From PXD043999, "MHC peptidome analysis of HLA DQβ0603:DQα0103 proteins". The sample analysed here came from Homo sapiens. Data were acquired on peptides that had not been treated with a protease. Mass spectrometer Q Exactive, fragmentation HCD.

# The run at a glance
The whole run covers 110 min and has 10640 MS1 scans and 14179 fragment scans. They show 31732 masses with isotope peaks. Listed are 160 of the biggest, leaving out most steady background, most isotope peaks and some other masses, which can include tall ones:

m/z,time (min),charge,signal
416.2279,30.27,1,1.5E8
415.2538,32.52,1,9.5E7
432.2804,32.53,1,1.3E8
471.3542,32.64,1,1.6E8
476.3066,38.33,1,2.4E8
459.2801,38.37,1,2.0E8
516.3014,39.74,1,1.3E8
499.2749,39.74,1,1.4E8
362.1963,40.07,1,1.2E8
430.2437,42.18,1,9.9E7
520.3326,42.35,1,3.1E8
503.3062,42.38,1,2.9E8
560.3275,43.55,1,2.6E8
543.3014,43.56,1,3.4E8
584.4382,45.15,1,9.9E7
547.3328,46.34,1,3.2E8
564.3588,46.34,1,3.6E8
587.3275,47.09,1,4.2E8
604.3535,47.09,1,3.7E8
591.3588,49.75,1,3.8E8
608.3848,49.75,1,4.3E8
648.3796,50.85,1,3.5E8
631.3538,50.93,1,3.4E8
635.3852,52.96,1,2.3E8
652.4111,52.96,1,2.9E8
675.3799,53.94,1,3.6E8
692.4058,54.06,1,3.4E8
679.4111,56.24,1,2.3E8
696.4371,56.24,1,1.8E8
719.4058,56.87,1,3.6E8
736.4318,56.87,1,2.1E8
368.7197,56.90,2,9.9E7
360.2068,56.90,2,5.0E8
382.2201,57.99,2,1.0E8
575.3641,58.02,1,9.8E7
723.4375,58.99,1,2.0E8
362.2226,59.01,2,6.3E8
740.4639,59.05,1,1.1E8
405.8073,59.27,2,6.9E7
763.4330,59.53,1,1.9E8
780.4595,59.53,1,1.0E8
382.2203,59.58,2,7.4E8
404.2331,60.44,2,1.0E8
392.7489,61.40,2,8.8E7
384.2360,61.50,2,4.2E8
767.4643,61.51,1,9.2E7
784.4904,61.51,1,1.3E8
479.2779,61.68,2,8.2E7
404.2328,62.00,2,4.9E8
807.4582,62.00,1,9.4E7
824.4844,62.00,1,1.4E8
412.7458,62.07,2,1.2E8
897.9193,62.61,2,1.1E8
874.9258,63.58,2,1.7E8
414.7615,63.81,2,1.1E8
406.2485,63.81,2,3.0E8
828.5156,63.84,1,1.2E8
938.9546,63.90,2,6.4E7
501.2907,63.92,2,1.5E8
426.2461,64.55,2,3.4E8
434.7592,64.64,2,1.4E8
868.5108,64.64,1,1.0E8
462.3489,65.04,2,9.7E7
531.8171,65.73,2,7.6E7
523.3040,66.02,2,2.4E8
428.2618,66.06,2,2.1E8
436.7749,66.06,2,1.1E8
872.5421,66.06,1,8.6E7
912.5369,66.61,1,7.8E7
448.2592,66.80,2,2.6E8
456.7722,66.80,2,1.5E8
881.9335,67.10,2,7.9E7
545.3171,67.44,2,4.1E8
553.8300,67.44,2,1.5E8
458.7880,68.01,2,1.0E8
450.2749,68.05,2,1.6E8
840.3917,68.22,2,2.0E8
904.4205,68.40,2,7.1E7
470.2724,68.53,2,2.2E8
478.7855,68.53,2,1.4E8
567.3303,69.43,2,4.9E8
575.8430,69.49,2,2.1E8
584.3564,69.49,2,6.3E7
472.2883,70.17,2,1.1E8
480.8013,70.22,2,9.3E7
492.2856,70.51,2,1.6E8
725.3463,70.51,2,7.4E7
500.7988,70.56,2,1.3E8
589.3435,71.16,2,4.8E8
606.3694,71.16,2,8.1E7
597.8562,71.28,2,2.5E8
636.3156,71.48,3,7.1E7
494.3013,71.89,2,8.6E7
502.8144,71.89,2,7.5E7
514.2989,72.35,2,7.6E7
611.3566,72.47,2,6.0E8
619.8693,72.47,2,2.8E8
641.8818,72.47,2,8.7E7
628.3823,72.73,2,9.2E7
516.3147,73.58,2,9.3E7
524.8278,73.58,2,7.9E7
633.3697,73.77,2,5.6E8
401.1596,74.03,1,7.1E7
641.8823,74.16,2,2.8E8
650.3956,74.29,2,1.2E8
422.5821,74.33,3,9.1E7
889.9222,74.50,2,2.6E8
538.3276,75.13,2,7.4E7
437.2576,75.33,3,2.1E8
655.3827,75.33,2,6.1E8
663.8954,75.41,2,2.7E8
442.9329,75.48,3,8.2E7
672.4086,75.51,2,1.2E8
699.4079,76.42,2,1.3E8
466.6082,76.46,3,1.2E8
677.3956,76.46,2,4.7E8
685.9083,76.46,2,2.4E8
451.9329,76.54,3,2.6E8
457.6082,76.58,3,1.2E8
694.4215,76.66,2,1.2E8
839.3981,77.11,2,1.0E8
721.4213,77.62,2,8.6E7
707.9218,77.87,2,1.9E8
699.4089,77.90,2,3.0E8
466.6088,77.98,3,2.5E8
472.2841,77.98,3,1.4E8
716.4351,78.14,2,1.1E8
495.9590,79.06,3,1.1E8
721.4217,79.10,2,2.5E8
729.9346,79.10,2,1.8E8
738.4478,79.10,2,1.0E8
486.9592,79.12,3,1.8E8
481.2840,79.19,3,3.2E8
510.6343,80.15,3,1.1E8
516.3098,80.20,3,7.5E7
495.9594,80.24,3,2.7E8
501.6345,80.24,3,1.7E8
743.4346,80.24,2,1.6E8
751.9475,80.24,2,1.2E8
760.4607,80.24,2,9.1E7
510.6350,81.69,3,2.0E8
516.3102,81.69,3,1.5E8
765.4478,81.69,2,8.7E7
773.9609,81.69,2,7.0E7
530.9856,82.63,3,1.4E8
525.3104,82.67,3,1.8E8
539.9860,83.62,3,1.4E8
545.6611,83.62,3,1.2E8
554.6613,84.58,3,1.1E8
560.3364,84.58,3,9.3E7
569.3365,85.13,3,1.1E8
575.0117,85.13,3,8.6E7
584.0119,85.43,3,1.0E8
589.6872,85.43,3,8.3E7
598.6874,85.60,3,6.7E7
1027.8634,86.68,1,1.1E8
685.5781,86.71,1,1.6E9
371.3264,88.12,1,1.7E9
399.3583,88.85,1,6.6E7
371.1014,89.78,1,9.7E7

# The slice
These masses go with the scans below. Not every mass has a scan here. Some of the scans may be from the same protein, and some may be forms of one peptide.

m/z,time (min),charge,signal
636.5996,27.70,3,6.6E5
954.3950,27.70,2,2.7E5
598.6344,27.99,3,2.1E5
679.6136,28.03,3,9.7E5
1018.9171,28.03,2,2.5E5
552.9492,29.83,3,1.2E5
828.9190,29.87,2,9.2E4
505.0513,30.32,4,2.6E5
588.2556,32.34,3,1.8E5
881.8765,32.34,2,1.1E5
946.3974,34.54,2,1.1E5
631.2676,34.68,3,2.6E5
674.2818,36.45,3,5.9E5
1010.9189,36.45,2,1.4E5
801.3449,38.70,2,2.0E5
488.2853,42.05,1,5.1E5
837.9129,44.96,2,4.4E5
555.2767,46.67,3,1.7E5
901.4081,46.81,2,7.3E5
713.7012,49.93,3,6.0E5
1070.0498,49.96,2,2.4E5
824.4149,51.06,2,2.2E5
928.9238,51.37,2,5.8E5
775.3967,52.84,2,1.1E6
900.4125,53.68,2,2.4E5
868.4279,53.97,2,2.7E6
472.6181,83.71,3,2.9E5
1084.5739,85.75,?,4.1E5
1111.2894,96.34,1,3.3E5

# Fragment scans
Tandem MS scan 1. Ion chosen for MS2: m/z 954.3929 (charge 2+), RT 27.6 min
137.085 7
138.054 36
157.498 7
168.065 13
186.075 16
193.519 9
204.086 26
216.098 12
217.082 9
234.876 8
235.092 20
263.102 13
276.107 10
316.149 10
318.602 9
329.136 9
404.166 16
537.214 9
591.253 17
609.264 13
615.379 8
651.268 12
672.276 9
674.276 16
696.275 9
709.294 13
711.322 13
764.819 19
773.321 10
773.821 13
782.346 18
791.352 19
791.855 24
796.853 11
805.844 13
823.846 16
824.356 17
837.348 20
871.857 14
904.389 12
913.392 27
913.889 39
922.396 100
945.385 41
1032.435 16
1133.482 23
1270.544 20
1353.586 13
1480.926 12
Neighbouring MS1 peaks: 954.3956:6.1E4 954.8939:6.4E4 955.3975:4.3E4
Top hit: FDVEM[Oxidation]HTSRDHSSQSE
Conf.: 0.99
Other possibilities: none close
Protein: BCL2/adenovirus E1B 19 kDa protein-interacting protein 3-like (BNIP3L, O60238)
Assigned peaks: 217.082: y2-H2O | 235.092: y2 | 263.102: b2 | 537.214: y5 | 674.276: y6 | 709.294: y12^2 | 764.819: b13-NH3^2 | 773.321: b13^2 | 773.821: y13^2 | 837.348: b14^2 | 871.857: b15-H2O^2 | 922.396: precursor-CH4SO^2 | 945.385: y8 | 1032.435: y9 | 1133.482: y10 | 1270.544: y11 | 1353.586: b11-H2O

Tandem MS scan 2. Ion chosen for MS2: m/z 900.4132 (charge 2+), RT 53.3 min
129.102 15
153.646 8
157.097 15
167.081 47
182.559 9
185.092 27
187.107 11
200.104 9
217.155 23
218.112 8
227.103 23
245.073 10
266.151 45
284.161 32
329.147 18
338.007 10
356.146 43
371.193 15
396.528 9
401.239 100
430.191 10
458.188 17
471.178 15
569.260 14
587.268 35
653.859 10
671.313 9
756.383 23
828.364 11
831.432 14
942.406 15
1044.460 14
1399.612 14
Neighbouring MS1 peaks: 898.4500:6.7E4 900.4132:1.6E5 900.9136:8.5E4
Top hit: VNDEPTTATDPEEPSVV
Conf.: 0.90
Other possibilities: none close
Protein: NEDD4-like E3 ubiquitin-protein ligase WWP2 (WWP2, O00308)
Assigned peaks: 217.155: y2 | 266.151: internal PSV-H2O | 284.161: internal PSV | 329.147: b3 | 356.146: internal PEE | 371.193: internal PTTA | 401.239: y4 | 430.191: a4 | 458.188: b4 | 587.268: internal PTTATD | 756.383: y7 | 828.364: b8 | 1044.460: b10 | 1399.612: b13

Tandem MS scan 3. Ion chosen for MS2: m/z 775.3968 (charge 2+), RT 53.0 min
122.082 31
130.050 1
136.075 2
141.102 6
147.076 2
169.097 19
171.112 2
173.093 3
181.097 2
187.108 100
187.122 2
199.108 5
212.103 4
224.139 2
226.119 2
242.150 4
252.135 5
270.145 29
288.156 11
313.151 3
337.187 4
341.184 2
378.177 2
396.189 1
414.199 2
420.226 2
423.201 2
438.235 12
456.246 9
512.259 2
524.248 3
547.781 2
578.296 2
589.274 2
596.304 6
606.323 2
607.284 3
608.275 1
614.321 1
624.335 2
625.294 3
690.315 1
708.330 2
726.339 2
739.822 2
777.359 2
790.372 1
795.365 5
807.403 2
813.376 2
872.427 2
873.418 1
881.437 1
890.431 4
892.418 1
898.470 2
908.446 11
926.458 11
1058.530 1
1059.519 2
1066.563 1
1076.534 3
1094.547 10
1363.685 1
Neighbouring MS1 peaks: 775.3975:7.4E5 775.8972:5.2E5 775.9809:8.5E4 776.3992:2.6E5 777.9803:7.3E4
Top hit: TPNPNTTSLPAPATPA
Conf.: 0.99
Other possibilities: none close
Protein: NEDD4-like E3 ubiquitin-protein ligase WWP2 (WWP2, O00308)
Assigned peaks: 169.097: y2-H2O | 171.112: a2 | 173.093: internal AT | 181.097: b2-H2O | 187.108: y2 | 199.108: b2 | 212.103: internal PN | 270.145: y3-H2O | 288.156: y3 | 313.151: b3 | 337.187: internal PAPA | 341.184: y4-H2O | 414.199: internal PNTT | 423.201: internal PNPN | 438.235: y5-H2O | 456.246: y5 | 524.248: b5 | 606.323: y7-H2O | 607.284: b6-H2O | 624.335: y7 | 625.294: b6 | 708.330: b7-H2O | 726.339: b7 | 795.365: b8-H2O | 813.376: b8 | 898.470: a9 | 908.446: b9-H2O | 926.458: b9 | 1076.534: b11-H2O | 1094.547: b11 | 1363.685: b14

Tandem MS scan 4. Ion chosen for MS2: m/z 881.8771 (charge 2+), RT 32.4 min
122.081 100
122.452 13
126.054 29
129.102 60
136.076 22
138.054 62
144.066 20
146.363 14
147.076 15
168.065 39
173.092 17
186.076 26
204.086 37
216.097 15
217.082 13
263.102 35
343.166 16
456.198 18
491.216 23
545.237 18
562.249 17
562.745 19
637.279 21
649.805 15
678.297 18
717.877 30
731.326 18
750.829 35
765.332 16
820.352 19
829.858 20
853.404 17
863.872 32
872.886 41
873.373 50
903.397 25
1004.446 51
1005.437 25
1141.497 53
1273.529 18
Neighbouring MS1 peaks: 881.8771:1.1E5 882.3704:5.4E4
Top hit: FDVEMHTSRDHSSQS
Conf.: 0.99
Other possibilities: none close
Protein: BCL2/adenovirus E1B 19 kDa protein-interacting protein 3-like (BNIP3L, O60238)
Assigned peaks: 216.097: y2-H2O | 217.082: y2-NH3 | 263.102: b2 | 491.216: b4 | 545.237: y5 | 562.249: y10-H2O^2 | 562.745: y10-NH3^2 | 678.297: b11^2 | 750.829: y13^2 | 765.332: b13^2 | 820.352: b14-H2O^2 | 872.886: precursor-H2O^2 | 873.373: precursor-NH3^2 | 903.397: y8 | 1004.446: y9 | 1141.497: y10

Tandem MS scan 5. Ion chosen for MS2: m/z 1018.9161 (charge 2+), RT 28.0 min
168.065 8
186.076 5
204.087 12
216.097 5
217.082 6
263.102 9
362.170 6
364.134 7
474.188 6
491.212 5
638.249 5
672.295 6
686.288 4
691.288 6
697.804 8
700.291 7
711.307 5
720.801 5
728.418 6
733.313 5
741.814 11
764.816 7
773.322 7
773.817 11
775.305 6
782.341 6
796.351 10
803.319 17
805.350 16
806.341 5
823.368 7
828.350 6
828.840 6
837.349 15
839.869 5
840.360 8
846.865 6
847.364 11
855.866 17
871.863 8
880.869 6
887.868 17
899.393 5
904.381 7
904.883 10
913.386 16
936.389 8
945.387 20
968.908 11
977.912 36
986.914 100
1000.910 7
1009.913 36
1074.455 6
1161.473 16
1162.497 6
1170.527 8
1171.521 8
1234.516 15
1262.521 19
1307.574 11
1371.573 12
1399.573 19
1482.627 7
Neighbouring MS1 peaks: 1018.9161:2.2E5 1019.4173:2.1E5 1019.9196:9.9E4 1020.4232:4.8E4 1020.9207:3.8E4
Against scan 1, the neutral mass is about 129.05 Da heavier. Shared peaks include that scan's b2, b13^2 and b14^2. Moved by the same mass: that scan's y2 to 364.134 (y3 here), y6 to 803.319 (y7 here), y9 to 1161.473 (y10 here), y10 to 1262.521 (y11 here), y11 to 1399.573 (y12 here).
Top hit: FDVEM[Oxidation]HTSRDHSSQSEE
Conf.: 0.99
Other possibilities: none close
Protein: BCL2/adenovirus E1B 19 kDa protein-interacting protein 3-like (BNIP3L, O60238)
Assigned peaks: 216.097: internal SQ | 217.082: internal SE | 263.102: b2 | 362.170: b3 | 364.134: y3 | 474.188: y4-H2O | 491.212: b4 | 638.249: b5 | 686.288: b11^2 | 691.288: y12-H2O^2 | 700.291: y12^2 | 711.307: b6-CH4SO | 720.801: b12-H2O^2 | 741.814: y13-CH4SO^2 | 764.816: b13-NH3^2 | 773.322: b13^2 | 773.817: y13^2 | 775.305: b6 | 803.319: y7 | 828.350: b14-H2O^2 | 828.840: b14-NH3^2 | 837.349: b14^2 | 855.866: y15-CH4SO^2 | 871.863: b15-H2O^2 | 880.869: b15^2 | 887.868: y15^2 | 899.393: b8-CH4SO | 936.389: b16-H2O^2 | 945.387: b16^2 | 986.914: precursor-CH4SO^2 | 1009.913: precursor-H2O^2 | 1161.473: y10 | 1234.516: b10 | 1262.521: y11 | 1307.574: b11-CH4SO | 1371.573: b11 | 1399.573: y12 | 1482.627: y13-CH4SO

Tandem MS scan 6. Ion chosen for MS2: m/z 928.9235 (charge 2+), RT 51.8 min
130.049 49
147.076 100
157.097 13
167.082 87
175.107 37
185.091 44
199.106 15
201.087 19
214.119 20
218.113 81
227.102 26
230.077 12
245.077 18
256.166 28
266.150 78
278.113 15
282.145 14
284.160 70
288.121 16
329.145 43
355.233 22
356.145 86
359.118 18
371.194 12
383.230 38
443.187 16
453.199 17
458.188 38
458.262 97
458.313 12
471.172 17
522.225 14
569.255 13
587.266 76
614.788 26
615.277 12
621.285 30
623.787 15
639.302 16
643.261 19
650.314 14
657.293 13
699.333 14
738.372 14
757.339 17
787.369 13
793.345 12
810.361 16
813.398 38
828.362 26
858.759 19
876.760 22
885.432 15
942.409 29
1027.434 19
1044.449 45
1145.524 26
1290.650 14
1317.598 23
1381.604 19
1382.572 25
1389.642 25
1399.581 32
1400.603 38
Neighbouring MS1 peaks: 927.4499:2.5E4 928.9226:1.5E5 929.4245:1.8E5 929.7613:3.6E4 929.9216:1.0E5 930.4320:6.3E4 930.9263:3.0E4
Relative to scan 2, the neutral mass is about 57.02 Da heavier. Recurring here: scan 2's b3, b4, b8, b10 and b13. Shifted by that mass: that scan's y4 to 458.262 (y5 here), y7 to 813.398 (y8 here).
Top hit: VNDEPTTATDPEEPSVVG
Conf.: 0.90
Other possibilities: none close
Protein: NEDD4-like E3 ubiquitin-protein ligase WWP2 (WWP2, O00308)
Assigned peaks: 157.097: y2-H2O | 175.107: y2 | 214.119: b2 | 256.166: y3-H2O | 266.150: internal PSV-H2O | 284.160: internal PSV | 288.121: internal ATD | 329.145: b3 | 356.145: internal PEE | 359.118: internal NDE | 371.194: internal PTTA | 383.230: internal PSVV | 453.199: internal PEEP | 458.188: b4 | 458.262: y5 | 471.172: internal DPEE | 587.266: internal PTTATD | 639.302: internal PEEPSV | 757.339: b7 | 810.361: b8-H2O | 813.398: y8 | 828.362: b8 | 1027.434: b10-NH3 | 1044.449: b10 | 1382.572: b13-NH3 | 1399.581: b13

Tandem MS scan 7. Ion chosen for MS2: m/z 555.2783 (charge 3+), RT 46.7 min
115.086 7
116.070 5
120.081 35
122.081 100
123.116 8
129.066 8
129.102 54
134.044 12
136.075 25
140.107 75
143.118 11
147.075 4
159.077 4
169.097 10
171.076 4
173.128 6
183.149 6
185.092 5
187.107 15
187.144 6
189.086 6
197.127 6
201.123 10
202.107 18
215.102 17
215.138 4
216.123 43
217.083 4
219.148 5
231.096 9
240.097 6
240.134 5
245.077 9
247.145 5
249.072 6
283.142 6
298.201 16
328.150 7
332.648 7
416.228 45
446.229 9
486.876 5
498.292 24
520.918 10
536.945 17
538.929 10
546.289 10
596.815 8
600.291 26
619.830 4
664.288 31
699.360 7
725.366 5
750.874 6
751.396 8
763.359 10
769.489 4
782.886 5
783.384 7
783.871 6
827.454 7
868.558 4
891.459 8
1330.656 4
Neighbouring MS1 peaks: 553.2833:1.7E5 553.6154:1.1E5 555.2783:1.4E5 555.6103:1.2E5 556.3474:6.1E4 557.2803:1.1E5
Top hit: VDEQTTVKVPMM[Oxidation]NR
Conf.: 0.45
Other possibilities: VDEQTTVKVPM[Oxidation]MNR (prob. 0.40)
Localization is not certain.
Protein: Alpha-1-antiproteinase (SERPINA1, P34955, Bos taurus), a common contaminant
Assigned peaks, assuming the first: 187.107: a2 | 215.102: b2 | 332.648: y5^2 | 446.229: y7^2 | 546.289: y9^2 | 596.815: y10^2 | 600.291: y5-CH4SO | 664.288: y5 | 699.360: y6-CH4SO | 725.366: y12^2 | 750.874: y13-CH4SO^2 | 763.359: y6 | 782.886: y13^2 | 783.384: y13^2 iso1 | 827.454: y7-CH4SO | 891.459: y7

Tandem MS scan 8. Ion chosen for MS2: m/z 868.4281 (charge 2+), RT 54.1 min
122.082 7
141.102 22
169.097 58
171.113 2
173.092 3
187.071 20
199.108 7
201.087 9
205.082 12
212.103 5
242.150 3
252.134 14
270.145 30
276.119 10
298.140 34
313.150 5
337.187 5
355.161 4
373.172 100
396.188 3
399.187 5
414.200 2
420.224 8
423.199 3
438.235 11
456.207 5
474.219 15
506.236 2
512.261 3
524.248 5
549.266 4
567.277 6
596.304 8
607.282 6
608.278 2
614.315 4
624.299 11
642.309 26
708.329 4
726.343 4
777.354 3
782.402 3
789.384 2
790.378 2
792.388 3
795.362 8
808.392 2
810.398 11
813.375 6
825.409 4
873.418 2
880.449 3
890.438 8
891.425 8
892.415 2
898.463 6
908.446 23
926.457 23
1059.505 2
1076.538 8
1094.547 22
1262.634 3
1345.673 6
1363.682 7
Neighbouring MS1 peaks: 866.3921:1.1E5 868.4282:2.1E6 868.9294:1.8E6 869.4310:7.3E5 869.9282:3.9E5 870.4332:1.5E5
Against scan 3, this peptide measures about 186.06 Da heavier. The peaks in common include scan 3's b2, b3, b5, b7, b8, b9, b11 and b14. Shifted by that mass: scan 3's y2 to 373.172 (y4 here), y3 to 474.219 (y5 here), y5 to 642.309 (y7 here), y7 to 810.398 (y9 here).
Top hit: TPNPNTTSLPAPATPAEG
Conf.: 0.99
Other possibilities: none close
Protein: NEDD4-like E3 ubiquitin-protein ligase WWP2 (WWP2, O00308)
Assigned peaks: 141.102: internal PA-CO | 169.097: internal PA | 171.113: a2 | 173.092: internal AT | 187.071: y2-H2O | 199.108: b2 | 201.087: internal AE | 205.082: y2 | 212.103: internal PN | 252.134: internal PAT-H2O | 270.145: internal PAT | 276.119: y3 | 298.140: internal PAE | 313.150: b3 | 337.187: internal PAPA | 355.161: y4-H2O | 373.172: y4 | 399.187: internal TPAE | 414.200: internal PNTT | 423.199: internal PNPN | 438.235: internal PAPAT | 456.207: y5-H2O | 474.219: y5 | 506.236: b5-H2O | 524.248: b5 | 567.277: internal PATPAE | 607.282: b6-H2O | 614.315: internal PNTTSL | 624.299: y7-H2O | 642.309: y7 | 708.329: b7-H2O | 726.343: b7 | 792.388: y9-H2O | 795.362: b8-H2O | 810.398: y9 | 813.375: b8 | 898.463: a9 | 908.446: b9-H2O | 926.457: b9 | 1076.538: b11-H2O | 1094.547: b11 | 1262.634: b13 | 1345.673: b14-H2O | 1363.682: b14

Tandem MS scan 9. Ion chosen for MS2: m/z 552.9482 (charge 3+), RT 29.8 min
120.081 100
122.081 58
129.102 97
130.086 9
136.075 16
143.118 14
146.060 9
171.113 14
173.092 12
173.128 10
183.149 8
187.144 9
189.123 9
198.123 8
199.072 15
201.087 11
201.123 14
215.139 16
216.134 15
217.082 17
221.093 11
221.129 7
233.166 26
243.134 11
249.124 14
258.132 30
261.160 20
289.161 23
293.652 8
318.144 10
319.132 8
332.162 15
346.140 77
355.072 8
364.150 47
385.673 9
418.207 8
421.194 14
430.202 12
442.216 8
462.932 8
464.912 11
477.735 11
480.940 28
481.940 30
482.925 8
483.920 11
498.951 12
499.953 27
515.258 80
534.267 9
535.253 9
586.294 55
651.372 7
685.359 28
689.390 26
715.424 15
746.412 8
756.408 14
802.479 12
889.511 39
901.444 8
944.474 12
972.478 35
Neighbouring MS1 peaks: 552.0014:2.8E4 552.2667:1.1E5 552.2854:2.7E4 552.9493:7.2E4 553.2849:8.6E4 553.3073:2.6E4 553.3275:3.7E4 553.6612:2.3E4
Top hit: LPSRDSSGTAVAPENR
Conf.: 0.90
Other possibilities: none close
Protein: NEDD4-like E3 ubiquitin-protein ligase WWP2 (WWP2, O00308)
Assigned peaks: 183.149: a2 | 249.124: y4-H2O^2 | 258.132: y4^2 | 289.161: y2 | 293.652: y5^2 | 418.207: y3 | 442.216: b9-H2O^2 | 477.735: b10-H2O^2 | 515.258: y4 | 586.294: y5 | 685.359: y6 | 756.408: y7 | 901.444: b9 | 972.478: b10

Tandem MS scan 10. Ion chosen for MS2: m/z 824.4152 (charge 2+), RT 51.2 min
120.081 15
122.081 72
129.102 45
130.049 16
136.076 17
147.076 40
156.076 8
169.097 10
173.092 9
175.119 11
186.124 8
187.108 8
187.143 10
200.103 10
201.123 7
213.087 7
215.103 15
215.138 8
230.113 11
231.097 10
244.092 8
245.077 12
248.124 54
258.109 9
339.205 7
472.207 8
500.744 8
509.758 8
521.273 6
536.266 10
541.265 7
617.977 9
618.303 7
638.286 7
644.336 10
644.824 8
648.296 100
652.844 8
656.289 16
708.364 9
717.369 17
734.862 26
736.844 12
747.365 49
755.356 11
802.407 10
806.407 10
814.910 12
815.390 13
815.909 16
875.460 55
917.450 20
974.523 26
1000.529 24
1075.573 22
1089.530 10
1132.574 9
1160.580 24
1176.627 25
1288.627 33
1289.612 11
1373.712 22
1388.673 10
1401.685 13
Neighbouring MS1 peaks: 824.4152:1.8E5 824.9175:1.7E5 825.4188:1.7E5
Top hit: VDEQTTVKVPMMNR
Conf.: 0.99
Other possibilities: none close
Protein: Alpha-1-antiproteinase (SERPINA1, P34955, Bos taurus), a common contaminant
Assigned peaks: 175.119: y1 | 187.108: a2 | 215.103: b2 | 472.207: b4 | 644.336: y11-NH3^2 | 648.296: y5 | 652.844: y11^2 | 656.289: b6-H2O | 708.364: y12-H2O^2 | 717.369: y12^2 | 747.365: y6 | 755.356: b7-H2O | 815.909: precursor-NH3^2 | 875.460: y7 | 974.523: y8 | 1000.529: b9 | 1075.573: y9 | 1176.627: y10

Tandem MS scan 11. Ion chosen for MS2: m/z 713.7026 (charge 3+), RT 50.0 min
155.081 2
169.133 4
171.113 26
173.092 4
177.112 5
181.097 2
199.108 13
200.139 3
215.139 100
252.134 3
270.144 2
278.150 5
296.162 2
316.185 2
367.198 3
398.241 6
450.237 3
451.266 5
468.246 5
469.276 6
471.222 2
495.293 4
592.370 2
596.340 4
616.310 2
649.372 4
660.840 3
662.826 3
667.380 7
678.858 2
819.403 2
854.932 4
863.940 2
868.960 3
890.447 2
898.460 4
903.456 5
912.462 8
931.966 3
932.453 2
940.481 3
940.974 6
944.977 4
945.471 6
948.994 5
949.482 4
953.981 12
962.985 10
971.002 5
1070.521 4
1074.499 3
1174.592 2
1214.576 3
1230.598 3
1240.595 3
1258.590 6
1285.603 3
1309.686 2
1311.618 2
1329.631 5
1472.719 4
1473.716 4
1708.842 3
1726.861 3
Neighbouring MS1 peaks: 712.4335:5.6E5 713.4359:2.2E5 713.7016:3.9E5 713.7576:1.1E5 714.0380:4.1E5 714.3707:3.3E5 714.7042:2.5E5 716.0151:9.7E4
Top hit: TPPTAKAPTTVEDRVGDSTPV
Conf.: 0.99
Other possibilities: none close
Protein: Golgi reassembly-stacking protein 2 (GORASP2, Q9H8Y8)
Assigned peaks: 155.081: internal TA-H2O | 171.113: a2 | 173.092: internal TA | 181.097: b2-H2O | 199.108: b2 | 200.139: internal AK | 215.139: y2 | 252.134: internal PTA-H2O | 270.144: internal PTA | 278.150: b3-H2O | 296.162: b3 | 316.185: y3 | 367.198: internal PPTA | 398.241: internal PTAK | 450.237: b5-H2O | 468.246: b5 | 469.276: internal PTAKA | 495.293: internal PPTAK | 596.340: b6 | 649.372: b7-H2O | 667.380: b7 | 868.960: b17^2 | 903.456: b18-H2O^2 | 912.462: b18^2 | 945.471: y9 | 953.981: b19-H2O^2 | 962.985: b19^2 | 971.002: y19^2 | 1074.499: y10 | 1309.686: b13 | 1472.719: y14 | 1473.716: y14 iso1

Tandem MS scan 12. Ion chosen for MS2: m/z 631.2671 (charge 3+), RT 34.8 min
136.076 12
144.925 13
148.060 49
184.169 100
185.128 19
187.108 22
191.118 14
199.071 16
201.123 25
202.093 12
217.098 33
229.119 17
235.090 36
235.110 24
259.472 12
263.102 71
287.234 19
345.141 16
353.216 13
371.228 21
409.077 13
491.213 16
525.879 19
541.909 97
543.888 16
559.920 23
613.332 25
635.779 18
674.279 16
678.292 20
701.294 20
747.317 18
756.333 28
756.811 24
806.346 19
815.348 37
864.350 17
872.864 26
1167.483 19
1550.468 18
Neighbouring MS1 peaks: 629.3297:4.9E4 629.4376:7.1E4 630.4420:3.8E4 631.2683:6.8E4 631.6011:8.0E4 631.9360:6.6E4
Against scan 1, this peptide measures about 15.99 Da lighter. The peaks in common include that scan's b2, y2 and y6. Shifted by that mass, divided by the ion's charge: that scan's y12^2 to 701.294.
Top hit: FDVEMHTSRDHSSQSE
Conf.: 0.90
Other possibilities: none close
Protein: BCL2/adenovirus E1B 19 kDa protein-interacting protein 3-like (BNIP3L, O60238)
Assigned peaks: 148.060: y1 | 201.123: internal VE-CO | 229.119: internal VE | 235.090: y2 | 235.110: a2 | 263.102: b2 | 345.141: y3-H2O | 491.213: b4 | 635.779: y11^2 | 674.279: y6 | 678.292: b11^2 | 701.294: y12^2 | 756.811: b13-NH3^2 | 806.346: y14-H2O^2 | 815.348: y14^2 | 864.350: b15-NH3^2 | 872.864: b15^2

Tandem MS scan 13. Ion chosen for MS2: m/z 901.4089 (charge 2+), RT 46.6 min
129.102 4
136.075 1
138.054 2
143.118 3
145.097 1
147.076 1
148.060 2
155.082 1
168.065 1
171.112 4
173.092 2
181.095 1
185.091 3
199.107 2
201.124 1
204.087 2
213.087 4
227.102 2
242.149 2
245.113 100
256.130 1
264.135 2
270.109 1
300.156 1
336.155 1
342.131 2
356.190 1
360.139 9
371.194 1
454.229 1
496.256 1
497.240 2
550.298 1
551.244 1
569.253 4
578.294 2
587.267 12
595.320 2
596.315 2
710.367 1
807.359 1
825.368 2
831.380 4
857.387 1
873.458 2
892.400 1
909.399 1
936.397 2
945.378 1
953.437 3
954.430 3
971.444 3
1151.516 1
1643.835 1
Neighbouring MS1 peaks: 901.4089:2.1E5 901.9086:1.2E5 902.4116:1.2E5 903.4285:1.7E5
Top hit: GLANGTVNDEPTTATDPE
Conf.: 0.90
Other possibilities: none close
Protein: NEDD4-like E3 ubiquitin-protein ligase WWP2 (WWP2, O00308)
Assigned peaks: 143.118: a2 | 145.097: internal TA-CO | 148.060: y1 | 155.082: internal TA-H2O | 171.112: b2 | 173.092: internal TA | 181.095: internal PT-H2O | 185.091: internal DP-CO | 199.107: internal PT | 201.124: internal TV | 213.087: internal DP | 227.102: y2-H2O | 242.149: b3 | 245.113: y2 | 300.156: internal PTT | 342.131: y3-H2O | 356.190: b4 | 360.139: y3 | 371.194: internal PTTA | 496.256: b6-H2O | 497.240: b6-NH3 | 587.267: internal PTTATD | 595.320: b7-H2O | 825.368: b9-NH3 | 831.380: y8 | 892.400: precursor-H2O^2 | 953.437: b10-H2O | 971.444: b10 | 1151.516: b12-H2O

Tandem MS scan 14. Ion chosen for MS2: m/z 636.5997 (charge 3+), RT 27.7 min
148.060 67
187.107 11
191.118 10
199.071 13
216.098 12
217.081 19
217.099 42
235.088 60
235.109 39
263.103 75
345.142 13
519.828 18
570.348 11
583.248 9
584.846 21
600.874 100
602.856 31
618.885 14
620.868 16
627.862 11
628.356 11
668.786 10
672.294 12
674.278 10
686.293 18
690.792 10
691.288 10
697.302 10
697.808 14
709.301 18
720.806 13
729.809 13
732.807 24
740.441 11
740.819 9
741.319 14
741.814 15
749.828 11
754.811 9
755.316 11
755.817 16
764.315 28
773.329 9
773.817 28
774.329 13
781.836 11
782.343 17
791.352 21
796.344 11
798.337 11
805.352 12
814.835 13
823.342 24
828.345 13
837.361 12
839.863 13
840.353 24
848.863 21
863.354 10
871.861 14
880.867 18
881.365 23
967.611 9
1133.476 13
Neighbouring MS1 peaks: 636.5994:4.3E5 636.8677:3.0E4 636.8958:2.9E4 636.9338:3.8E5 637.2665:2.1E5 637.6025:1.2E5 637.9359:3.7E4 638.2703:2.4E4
Same neutral mass as scan 1, in a different charge state and at about the same time. The peaks in common include that scan's b2, b13^2, b14^2, y2, y6, y10, y12^2 and y13^2.
Top hit: FDVEM[Oxidation]HTSRDHSSQSE
Conf.: 0.98
Other possibilities: none close
Protein: BCL2/adenovirus E1B 19 kDa protein-interacting protein 3-like (BNIP3L, O60238)
Assigned peaks: 148.060: y1 | 216.098: internal SQ | 217.081: y2-H2O | 235.088: y2 | 235.109: a2 | 263.103: b2 | 345.142: y3-H2O | 674.278: y6 | 686.293: b11^2 | 709.301: y12^2 | 720.806: b12-H2O^2 | 729.809: b12^2 | 741.814: y13-CH4SO^2 | 764.315: b13-H2O^2 | 773.329: b13^2 | 773.817: y13^2 | 791.352: y14-CH4SO^2 | 814.835: y14-NH3^2 | 823.342: y14^2 | 828.345: b14-H2O^2 | 837.361: b14^2 | 871.861: b15-H2O^2 | 880.867: b15^2 | 881.365: b15^2 iso1 | 1133.476: y10

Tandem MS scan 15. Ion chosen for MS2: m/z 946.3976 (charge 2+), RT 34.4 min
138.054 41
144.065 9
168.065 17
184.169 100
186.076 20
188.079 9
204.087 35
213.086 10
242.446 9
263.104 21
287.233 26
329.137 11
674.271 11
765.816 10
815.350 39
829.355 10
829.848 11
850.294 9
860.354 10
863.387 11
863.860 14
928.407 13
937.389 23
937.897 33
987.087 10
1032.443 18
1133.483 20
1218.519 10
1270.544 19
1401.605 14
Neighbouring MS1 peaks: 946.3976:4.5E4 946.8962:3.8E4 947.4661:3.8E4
The same neutral mass as scan 12, at another charge and at about the same time. Recurring here: that scan's b2, y6 and y14^2.
Top hit: FDVEMHTSRDHSSQSE
Conf.: 0.99
Other possibilities: none close
Protein: BCL2/adenovirus E1B 19 kDa protein-interacting protein 3-like (BNIP3L, O60238)
Assigned peaks: 263.104: b2 | 674.271: y6 | 765.816: y13^2 | 815.350: y14^2 | 829.355: b14^2 | 860.354: b7 | 863.860: b15-H2O^2 | 937.389: precursor-H2O^2 | 937.897: precursor-NH3^2 | 1032.443: y9 | 1133.483: y10 | 1218.519: b10 | 1270.544: y11

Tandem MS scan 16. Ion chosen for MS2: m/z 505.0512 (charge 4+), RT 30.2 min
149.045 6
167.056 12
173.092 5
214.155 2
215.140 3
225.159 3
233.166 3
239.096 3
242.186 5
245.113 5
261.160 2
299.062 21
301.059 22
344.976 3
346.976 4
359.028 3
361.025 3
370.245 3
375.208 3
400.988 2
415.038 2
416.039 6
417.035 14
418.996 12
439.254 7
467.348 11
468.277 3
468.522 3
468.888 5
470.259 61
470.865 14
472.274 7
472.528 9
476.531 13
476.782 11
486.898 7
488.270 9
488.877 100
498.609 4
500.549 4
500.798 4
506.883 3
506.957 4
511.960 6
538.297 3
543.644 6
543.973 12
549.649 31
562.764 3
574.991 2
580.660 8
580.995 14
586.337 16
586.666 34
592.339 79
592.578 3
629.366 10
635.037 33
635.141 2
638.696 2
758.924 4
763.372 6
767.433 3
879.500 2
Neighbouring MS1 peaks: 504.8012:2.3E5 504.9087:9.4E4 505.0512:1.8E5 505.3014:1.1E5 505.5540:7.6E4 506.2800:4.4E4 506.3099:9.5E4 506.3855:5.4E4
Top hit: no confident match

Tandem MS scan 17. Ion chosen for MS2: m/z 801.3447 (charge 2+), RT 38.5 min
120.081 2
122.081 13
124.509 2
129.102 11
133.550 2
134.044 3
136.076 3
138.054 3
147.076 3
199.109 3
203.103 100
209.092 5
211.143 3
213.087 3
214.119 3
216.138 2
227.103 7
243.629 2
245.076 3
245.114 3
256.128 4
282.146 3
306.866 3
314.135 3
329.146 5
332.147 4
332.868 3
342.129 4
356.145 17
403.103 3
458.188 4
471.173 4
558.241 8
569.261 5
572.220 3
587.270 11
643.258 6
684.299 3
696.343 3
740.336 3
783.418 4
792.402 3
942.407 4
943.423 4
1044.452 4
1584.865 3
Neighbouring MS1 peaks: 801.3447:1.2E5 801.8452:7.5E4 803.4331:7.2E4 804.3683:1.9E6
Against scan 2, the neutral mass is about 198.14 Da lighter. Recurring here: scan 2's b3, b4 and b10. Moved by the same mass: scan 2's y4 to 203.103 (y2 here), y7 to 558.241 (y5 here).
Top hit: VNDEPTTATDPEEPS
Conf.: 0.90
Other possibilities: none close
Protein: NEDD4-like E3 ubiquitin-protein ligase WWP2 (WWP2, O00308)
Assigned peaks: 199.109: internal PT | 203.103: y2 | 209.092: internal EP-H2O | 213.087: internal DP | 214.119: b2 | 227.103: internal EP | 245.076: internal DE | 314.135: y3-H2O | 329.146: b3 | 332.147: y3 | 342.129: internal DEP | 356.145: internal PEE | 458.188: b4 | 471.173: internal DPEE | 558.241: y5 | 587.270: internal PTTATD | 1044.452: b10

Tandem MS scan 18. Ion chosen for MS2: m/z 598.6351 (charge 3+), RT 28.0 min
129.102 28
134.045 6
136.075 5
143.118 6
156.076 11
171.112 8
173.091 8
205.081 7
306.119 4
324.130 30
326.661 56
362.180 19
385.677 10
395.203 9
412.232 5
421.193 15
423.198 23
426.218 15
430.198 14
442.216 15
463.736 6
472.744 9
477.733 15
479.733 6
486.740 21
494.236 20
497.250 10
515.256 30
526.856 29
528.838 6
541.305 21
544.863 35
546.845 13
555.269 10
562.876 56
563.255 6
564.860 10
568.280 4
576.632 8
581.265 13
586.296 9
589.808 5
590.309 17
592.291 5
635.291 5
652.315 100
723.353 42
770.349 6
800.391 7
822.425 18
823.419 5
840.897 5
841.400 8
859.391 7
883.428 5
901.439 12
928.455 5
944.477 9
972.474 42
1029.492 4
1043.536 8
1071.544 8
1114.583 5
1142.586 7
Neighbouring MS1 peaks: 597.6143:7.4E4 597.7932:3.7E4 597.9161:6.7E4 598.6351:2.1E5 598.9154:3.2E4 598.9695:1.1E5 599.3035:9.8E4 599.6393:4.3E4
Relative to scan 9, the neutral mass is about 137.06 Da heavier. Shared peaks include scan 9's b9 and b10. Shifted by that mass, divided by the ion's charge: that scan's y2 to 426.218 (y3 here), y3 to 555.269 (y4 here), y4 to 652.315 (y5 here), y4^2 to 326.661 (y5^2 here), y5 to 723.353 (y6 here).
Top hit: LPSRDSSGTAVAPENRH
Conf.: 0.99
Other possibilities: none close
Protein: NEDD4-like E3 ubiquitin-protein ligase WWP2 (WWP2, O00308)
Assigned peaks: 143.118: internal AV-CO | 156.076: y1 | 171.112: internal AV | 173.091: internal TA | 326.661: y5^2 | 362.180: y6^2 | 426.218: y3 | 442.216: b9-H2O^2 | 477.733: b10-H2O^2 | 486.740: b10^2 | 497.250: internal PENR | 555.269: y4 | 635.291: y5-NH3 | 652.315: y5 | 723.353: y6 | 800.391: b8 | 822.425: y7 | 840.897: y16^2 | 841.400: y16^2 iso1 | 883.428: b9-H2O | 901.439: b9 | 944.477: a10 | 972.474: b10 | 1071.544: b11 | 1114.583: a12 | 1142.586: b12

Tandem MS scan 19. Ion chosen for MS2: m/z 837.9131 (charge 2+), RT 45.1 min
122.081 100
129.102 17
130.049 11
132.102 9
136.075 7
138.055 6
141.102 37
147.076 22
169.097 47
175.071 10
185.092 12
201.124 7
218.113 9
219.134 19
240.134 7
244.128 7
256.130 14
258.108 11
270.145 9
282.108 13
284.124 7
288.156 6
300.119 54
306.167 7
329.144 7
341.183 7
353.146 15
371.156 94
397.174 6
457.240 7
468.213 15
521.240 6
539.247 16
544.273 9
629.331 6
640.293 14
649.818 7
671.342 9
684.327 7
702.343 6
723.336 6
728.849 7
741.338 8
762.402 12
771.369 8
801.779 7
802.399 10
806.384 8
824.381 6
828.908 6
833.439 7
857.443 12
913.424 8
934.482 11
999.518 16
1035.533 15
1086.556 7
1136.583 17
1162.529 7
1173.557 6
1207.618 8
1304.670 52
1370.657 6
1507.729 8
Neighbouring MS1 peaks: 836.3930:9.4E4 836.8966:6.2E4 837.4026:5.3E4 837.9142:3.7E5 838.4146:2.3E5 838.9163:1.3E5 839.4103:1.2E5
Top hit: APSDPATTTAKADAASSL
Conf.: 0.99
Other possibilities: none close
Protein: Golgi reassembly-stacking protein 2 (GORASP2, Q9H8Y8)
Assigned peaks: 132.102: y1 | 141.102: a2 | 147.076: internal SS-CO | 169.097: b2 | 175.071: internal SS | 185.092: internal PS | 201.124: y2-H2O | 219.134: y2 | 256.130: b3 | 258.108: internal ADA | 270.145: internal PAT | 282.108: internal PSD-H2O | 284.124: internal DPA | 288.156: y3-H2O | 300.119: internal PSD | 306.167: y3 | 329.144: internal ADAA | 353.146: b4-H2O | 371.156: b4 | 397.174: internal PSDP | 468.213: b5 | 521.240: b6-H2O | 539.247: b6 | 640.293: b7 | 649.818: b14^2 | 723.336: b8-H2O | 728.849: b16^2 | 741.338: b8 | 762.402: y8 | 802.399: y17^2 | 824.381: b9-H2O | 828.908: precursor-H2O^2 | 833.439: y9 | 913.424: b10 | 934.482: y10 | 1035.533: y11 | 1136.583: y12 | 1207.618: y13 | 1304.670: y14

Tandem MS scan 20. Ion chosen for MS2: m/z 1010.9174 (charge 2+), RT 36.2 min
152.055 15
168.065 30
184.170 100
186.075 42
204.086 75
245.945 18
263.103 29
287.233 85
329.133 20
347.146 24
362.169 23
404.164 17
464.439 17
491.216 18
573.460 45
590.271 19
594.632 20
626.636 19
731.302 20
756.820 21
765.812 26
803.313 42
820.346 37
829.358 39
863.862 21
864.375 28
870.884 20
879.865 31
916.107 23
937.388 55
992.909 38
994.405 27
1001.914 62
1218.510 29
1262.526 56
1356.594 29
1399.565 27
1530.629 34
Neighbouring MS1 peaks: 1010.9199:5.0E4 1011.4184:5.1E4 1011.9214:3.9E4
Relative to scan 5, this peptide measures about 16.00 Da lighter. Shared peaks include scan 5's b2, b3, b4, y7, y11 and y12. Moved by the same mass, divided by the ion's charge: scan 5's b10 to 1218.510, b14^2 to 829.358, b16^2 to 937.388, y13^2 to 765.812, y15^2 to 879.865.
Top hit: FDVEMHTSRDHSSQSEE
Conf.: 0.99
Other possibilities: none close
Protein: BCL2/adenovirus E1B 19 kDa protein-interacting protein 3-like (BNIP3L, O60238)
Assigned peaks: 263.103: b2 | 362.169: b3 | 491.216: b4 | 756.820: b13-NH3^2 | 765.812: y13^2 | 803.313: y7 | 820.346: b14-H2O^2 | 829.358: b14^2 | 863.862: b15-H2O^2 | 879.865: y15^2 | 937.388: b16^2 | 1001.914: precursor-H2O^2 | 1218.510: b10 | 1262.526: y11 | 1399.565: y12 | 1530.629: y13

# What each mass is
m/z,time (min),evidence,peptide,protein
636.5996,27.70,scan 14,FDVEM[Oxidation]HTSRDHSSQSE,BNIP3L
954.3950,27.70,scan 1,FDVEM[Oxidation]HTSRDHSSQSE,BNIP3L
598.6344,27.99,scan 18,LPSRDSSGTAVAPENRH,WWP2
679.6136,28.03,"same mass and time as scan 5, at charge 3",FDVEM[Oxidation]HTSRDHSSQSEE,BNIP3L
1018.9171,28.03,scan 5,FDVEM[Oxidation]HTSRDHSSQSEE,BNIP3L
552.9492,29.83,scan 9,LPSRDSSGTAVAPENR,WWP2
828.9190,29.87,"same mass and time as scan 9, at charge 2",LPSRDSSGTAVAPENR,WWP2
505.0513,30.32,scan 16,unknown,-
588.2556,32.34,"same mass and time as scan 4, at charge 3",FDVEMHTSRDHSSQS,BNIP3L
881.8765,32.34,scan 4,FDVEMHTSRDHSSQS,BNIP3L
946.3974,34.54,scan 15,FDVEMHTSRDHSSQSE,BNIP3L
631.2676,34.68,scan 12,FDVEMHTSRDHSSQSE,BNIP3L
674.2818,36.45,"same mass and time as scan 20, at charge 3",FDVEMHTSRDHSSQSEE,BNIP3L
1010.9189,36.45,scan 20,FDVEMHTSRDHSSQSEE,BNIP3L
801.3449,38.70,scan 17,VNDEPTTATDPEEPS,WWP2
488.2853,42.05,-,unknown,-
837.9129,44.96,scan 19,APSDPATTTAKADAASSL,GORASP2
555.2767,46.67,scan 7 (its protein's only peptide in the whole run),VDEQTTVKVPMM[Oxidation]NR (site uncertain),"SERPINA1 of Bos taurus, a contaminant (rests on one peptide)"
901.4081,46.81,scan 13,GLANGTVNDEPTTATDPE,WWP2
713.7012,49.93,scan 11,TPPTAKAPTTVEDRVGDSTPV,GORASP2
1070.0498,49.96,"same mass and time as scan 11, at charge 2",TPPTAKAPTTVEDRVGDSTPV,GORASP2
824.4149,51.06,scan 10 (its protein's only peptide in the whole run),VDEQTTVKVPMMNR,"SERPINA1 of Bos taurus, a contaminant (rests on one peptide)"
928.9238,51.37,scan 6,VNDEPTTATDPEEPSVVG,WWP2
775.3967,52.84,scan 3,TPNPNTTSLPAPATPA,WWP2
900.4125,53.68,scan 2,VNDEPTTATDPEEPSVV,WWP2
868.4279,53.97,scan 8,TPNPNTTSLPAPATPAEG,WWP2
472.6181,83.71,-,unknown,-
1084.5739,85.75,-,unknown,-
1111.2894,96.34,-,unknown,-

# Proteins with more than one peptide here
- Scans 1, 4, 5, 12, 14, 15 and 20: 3 peptides of BCL2/adenovirus E1B 19 kDa protein-interacting protein 3-like (BNIP3L, O60238). These scans cover residues 106-122 of its 219 residues.
- Scans 2, 3, 6, 8, 9, 13, 17 and 18: 8 peptides of NEDD4-like E3 ubiquitin-protein ligase WWP2 (WWP2, O00308). These scans cover residues 163-179, 229-252 and 264-281 of its 870 residues.
- Scans 11 and 19: 2 peptides of Golgi reassembly-stacking protein 2 (GORASP2, Q9H8Y8). These scans cover residues 393-410 and 415-435 of its 452 residues.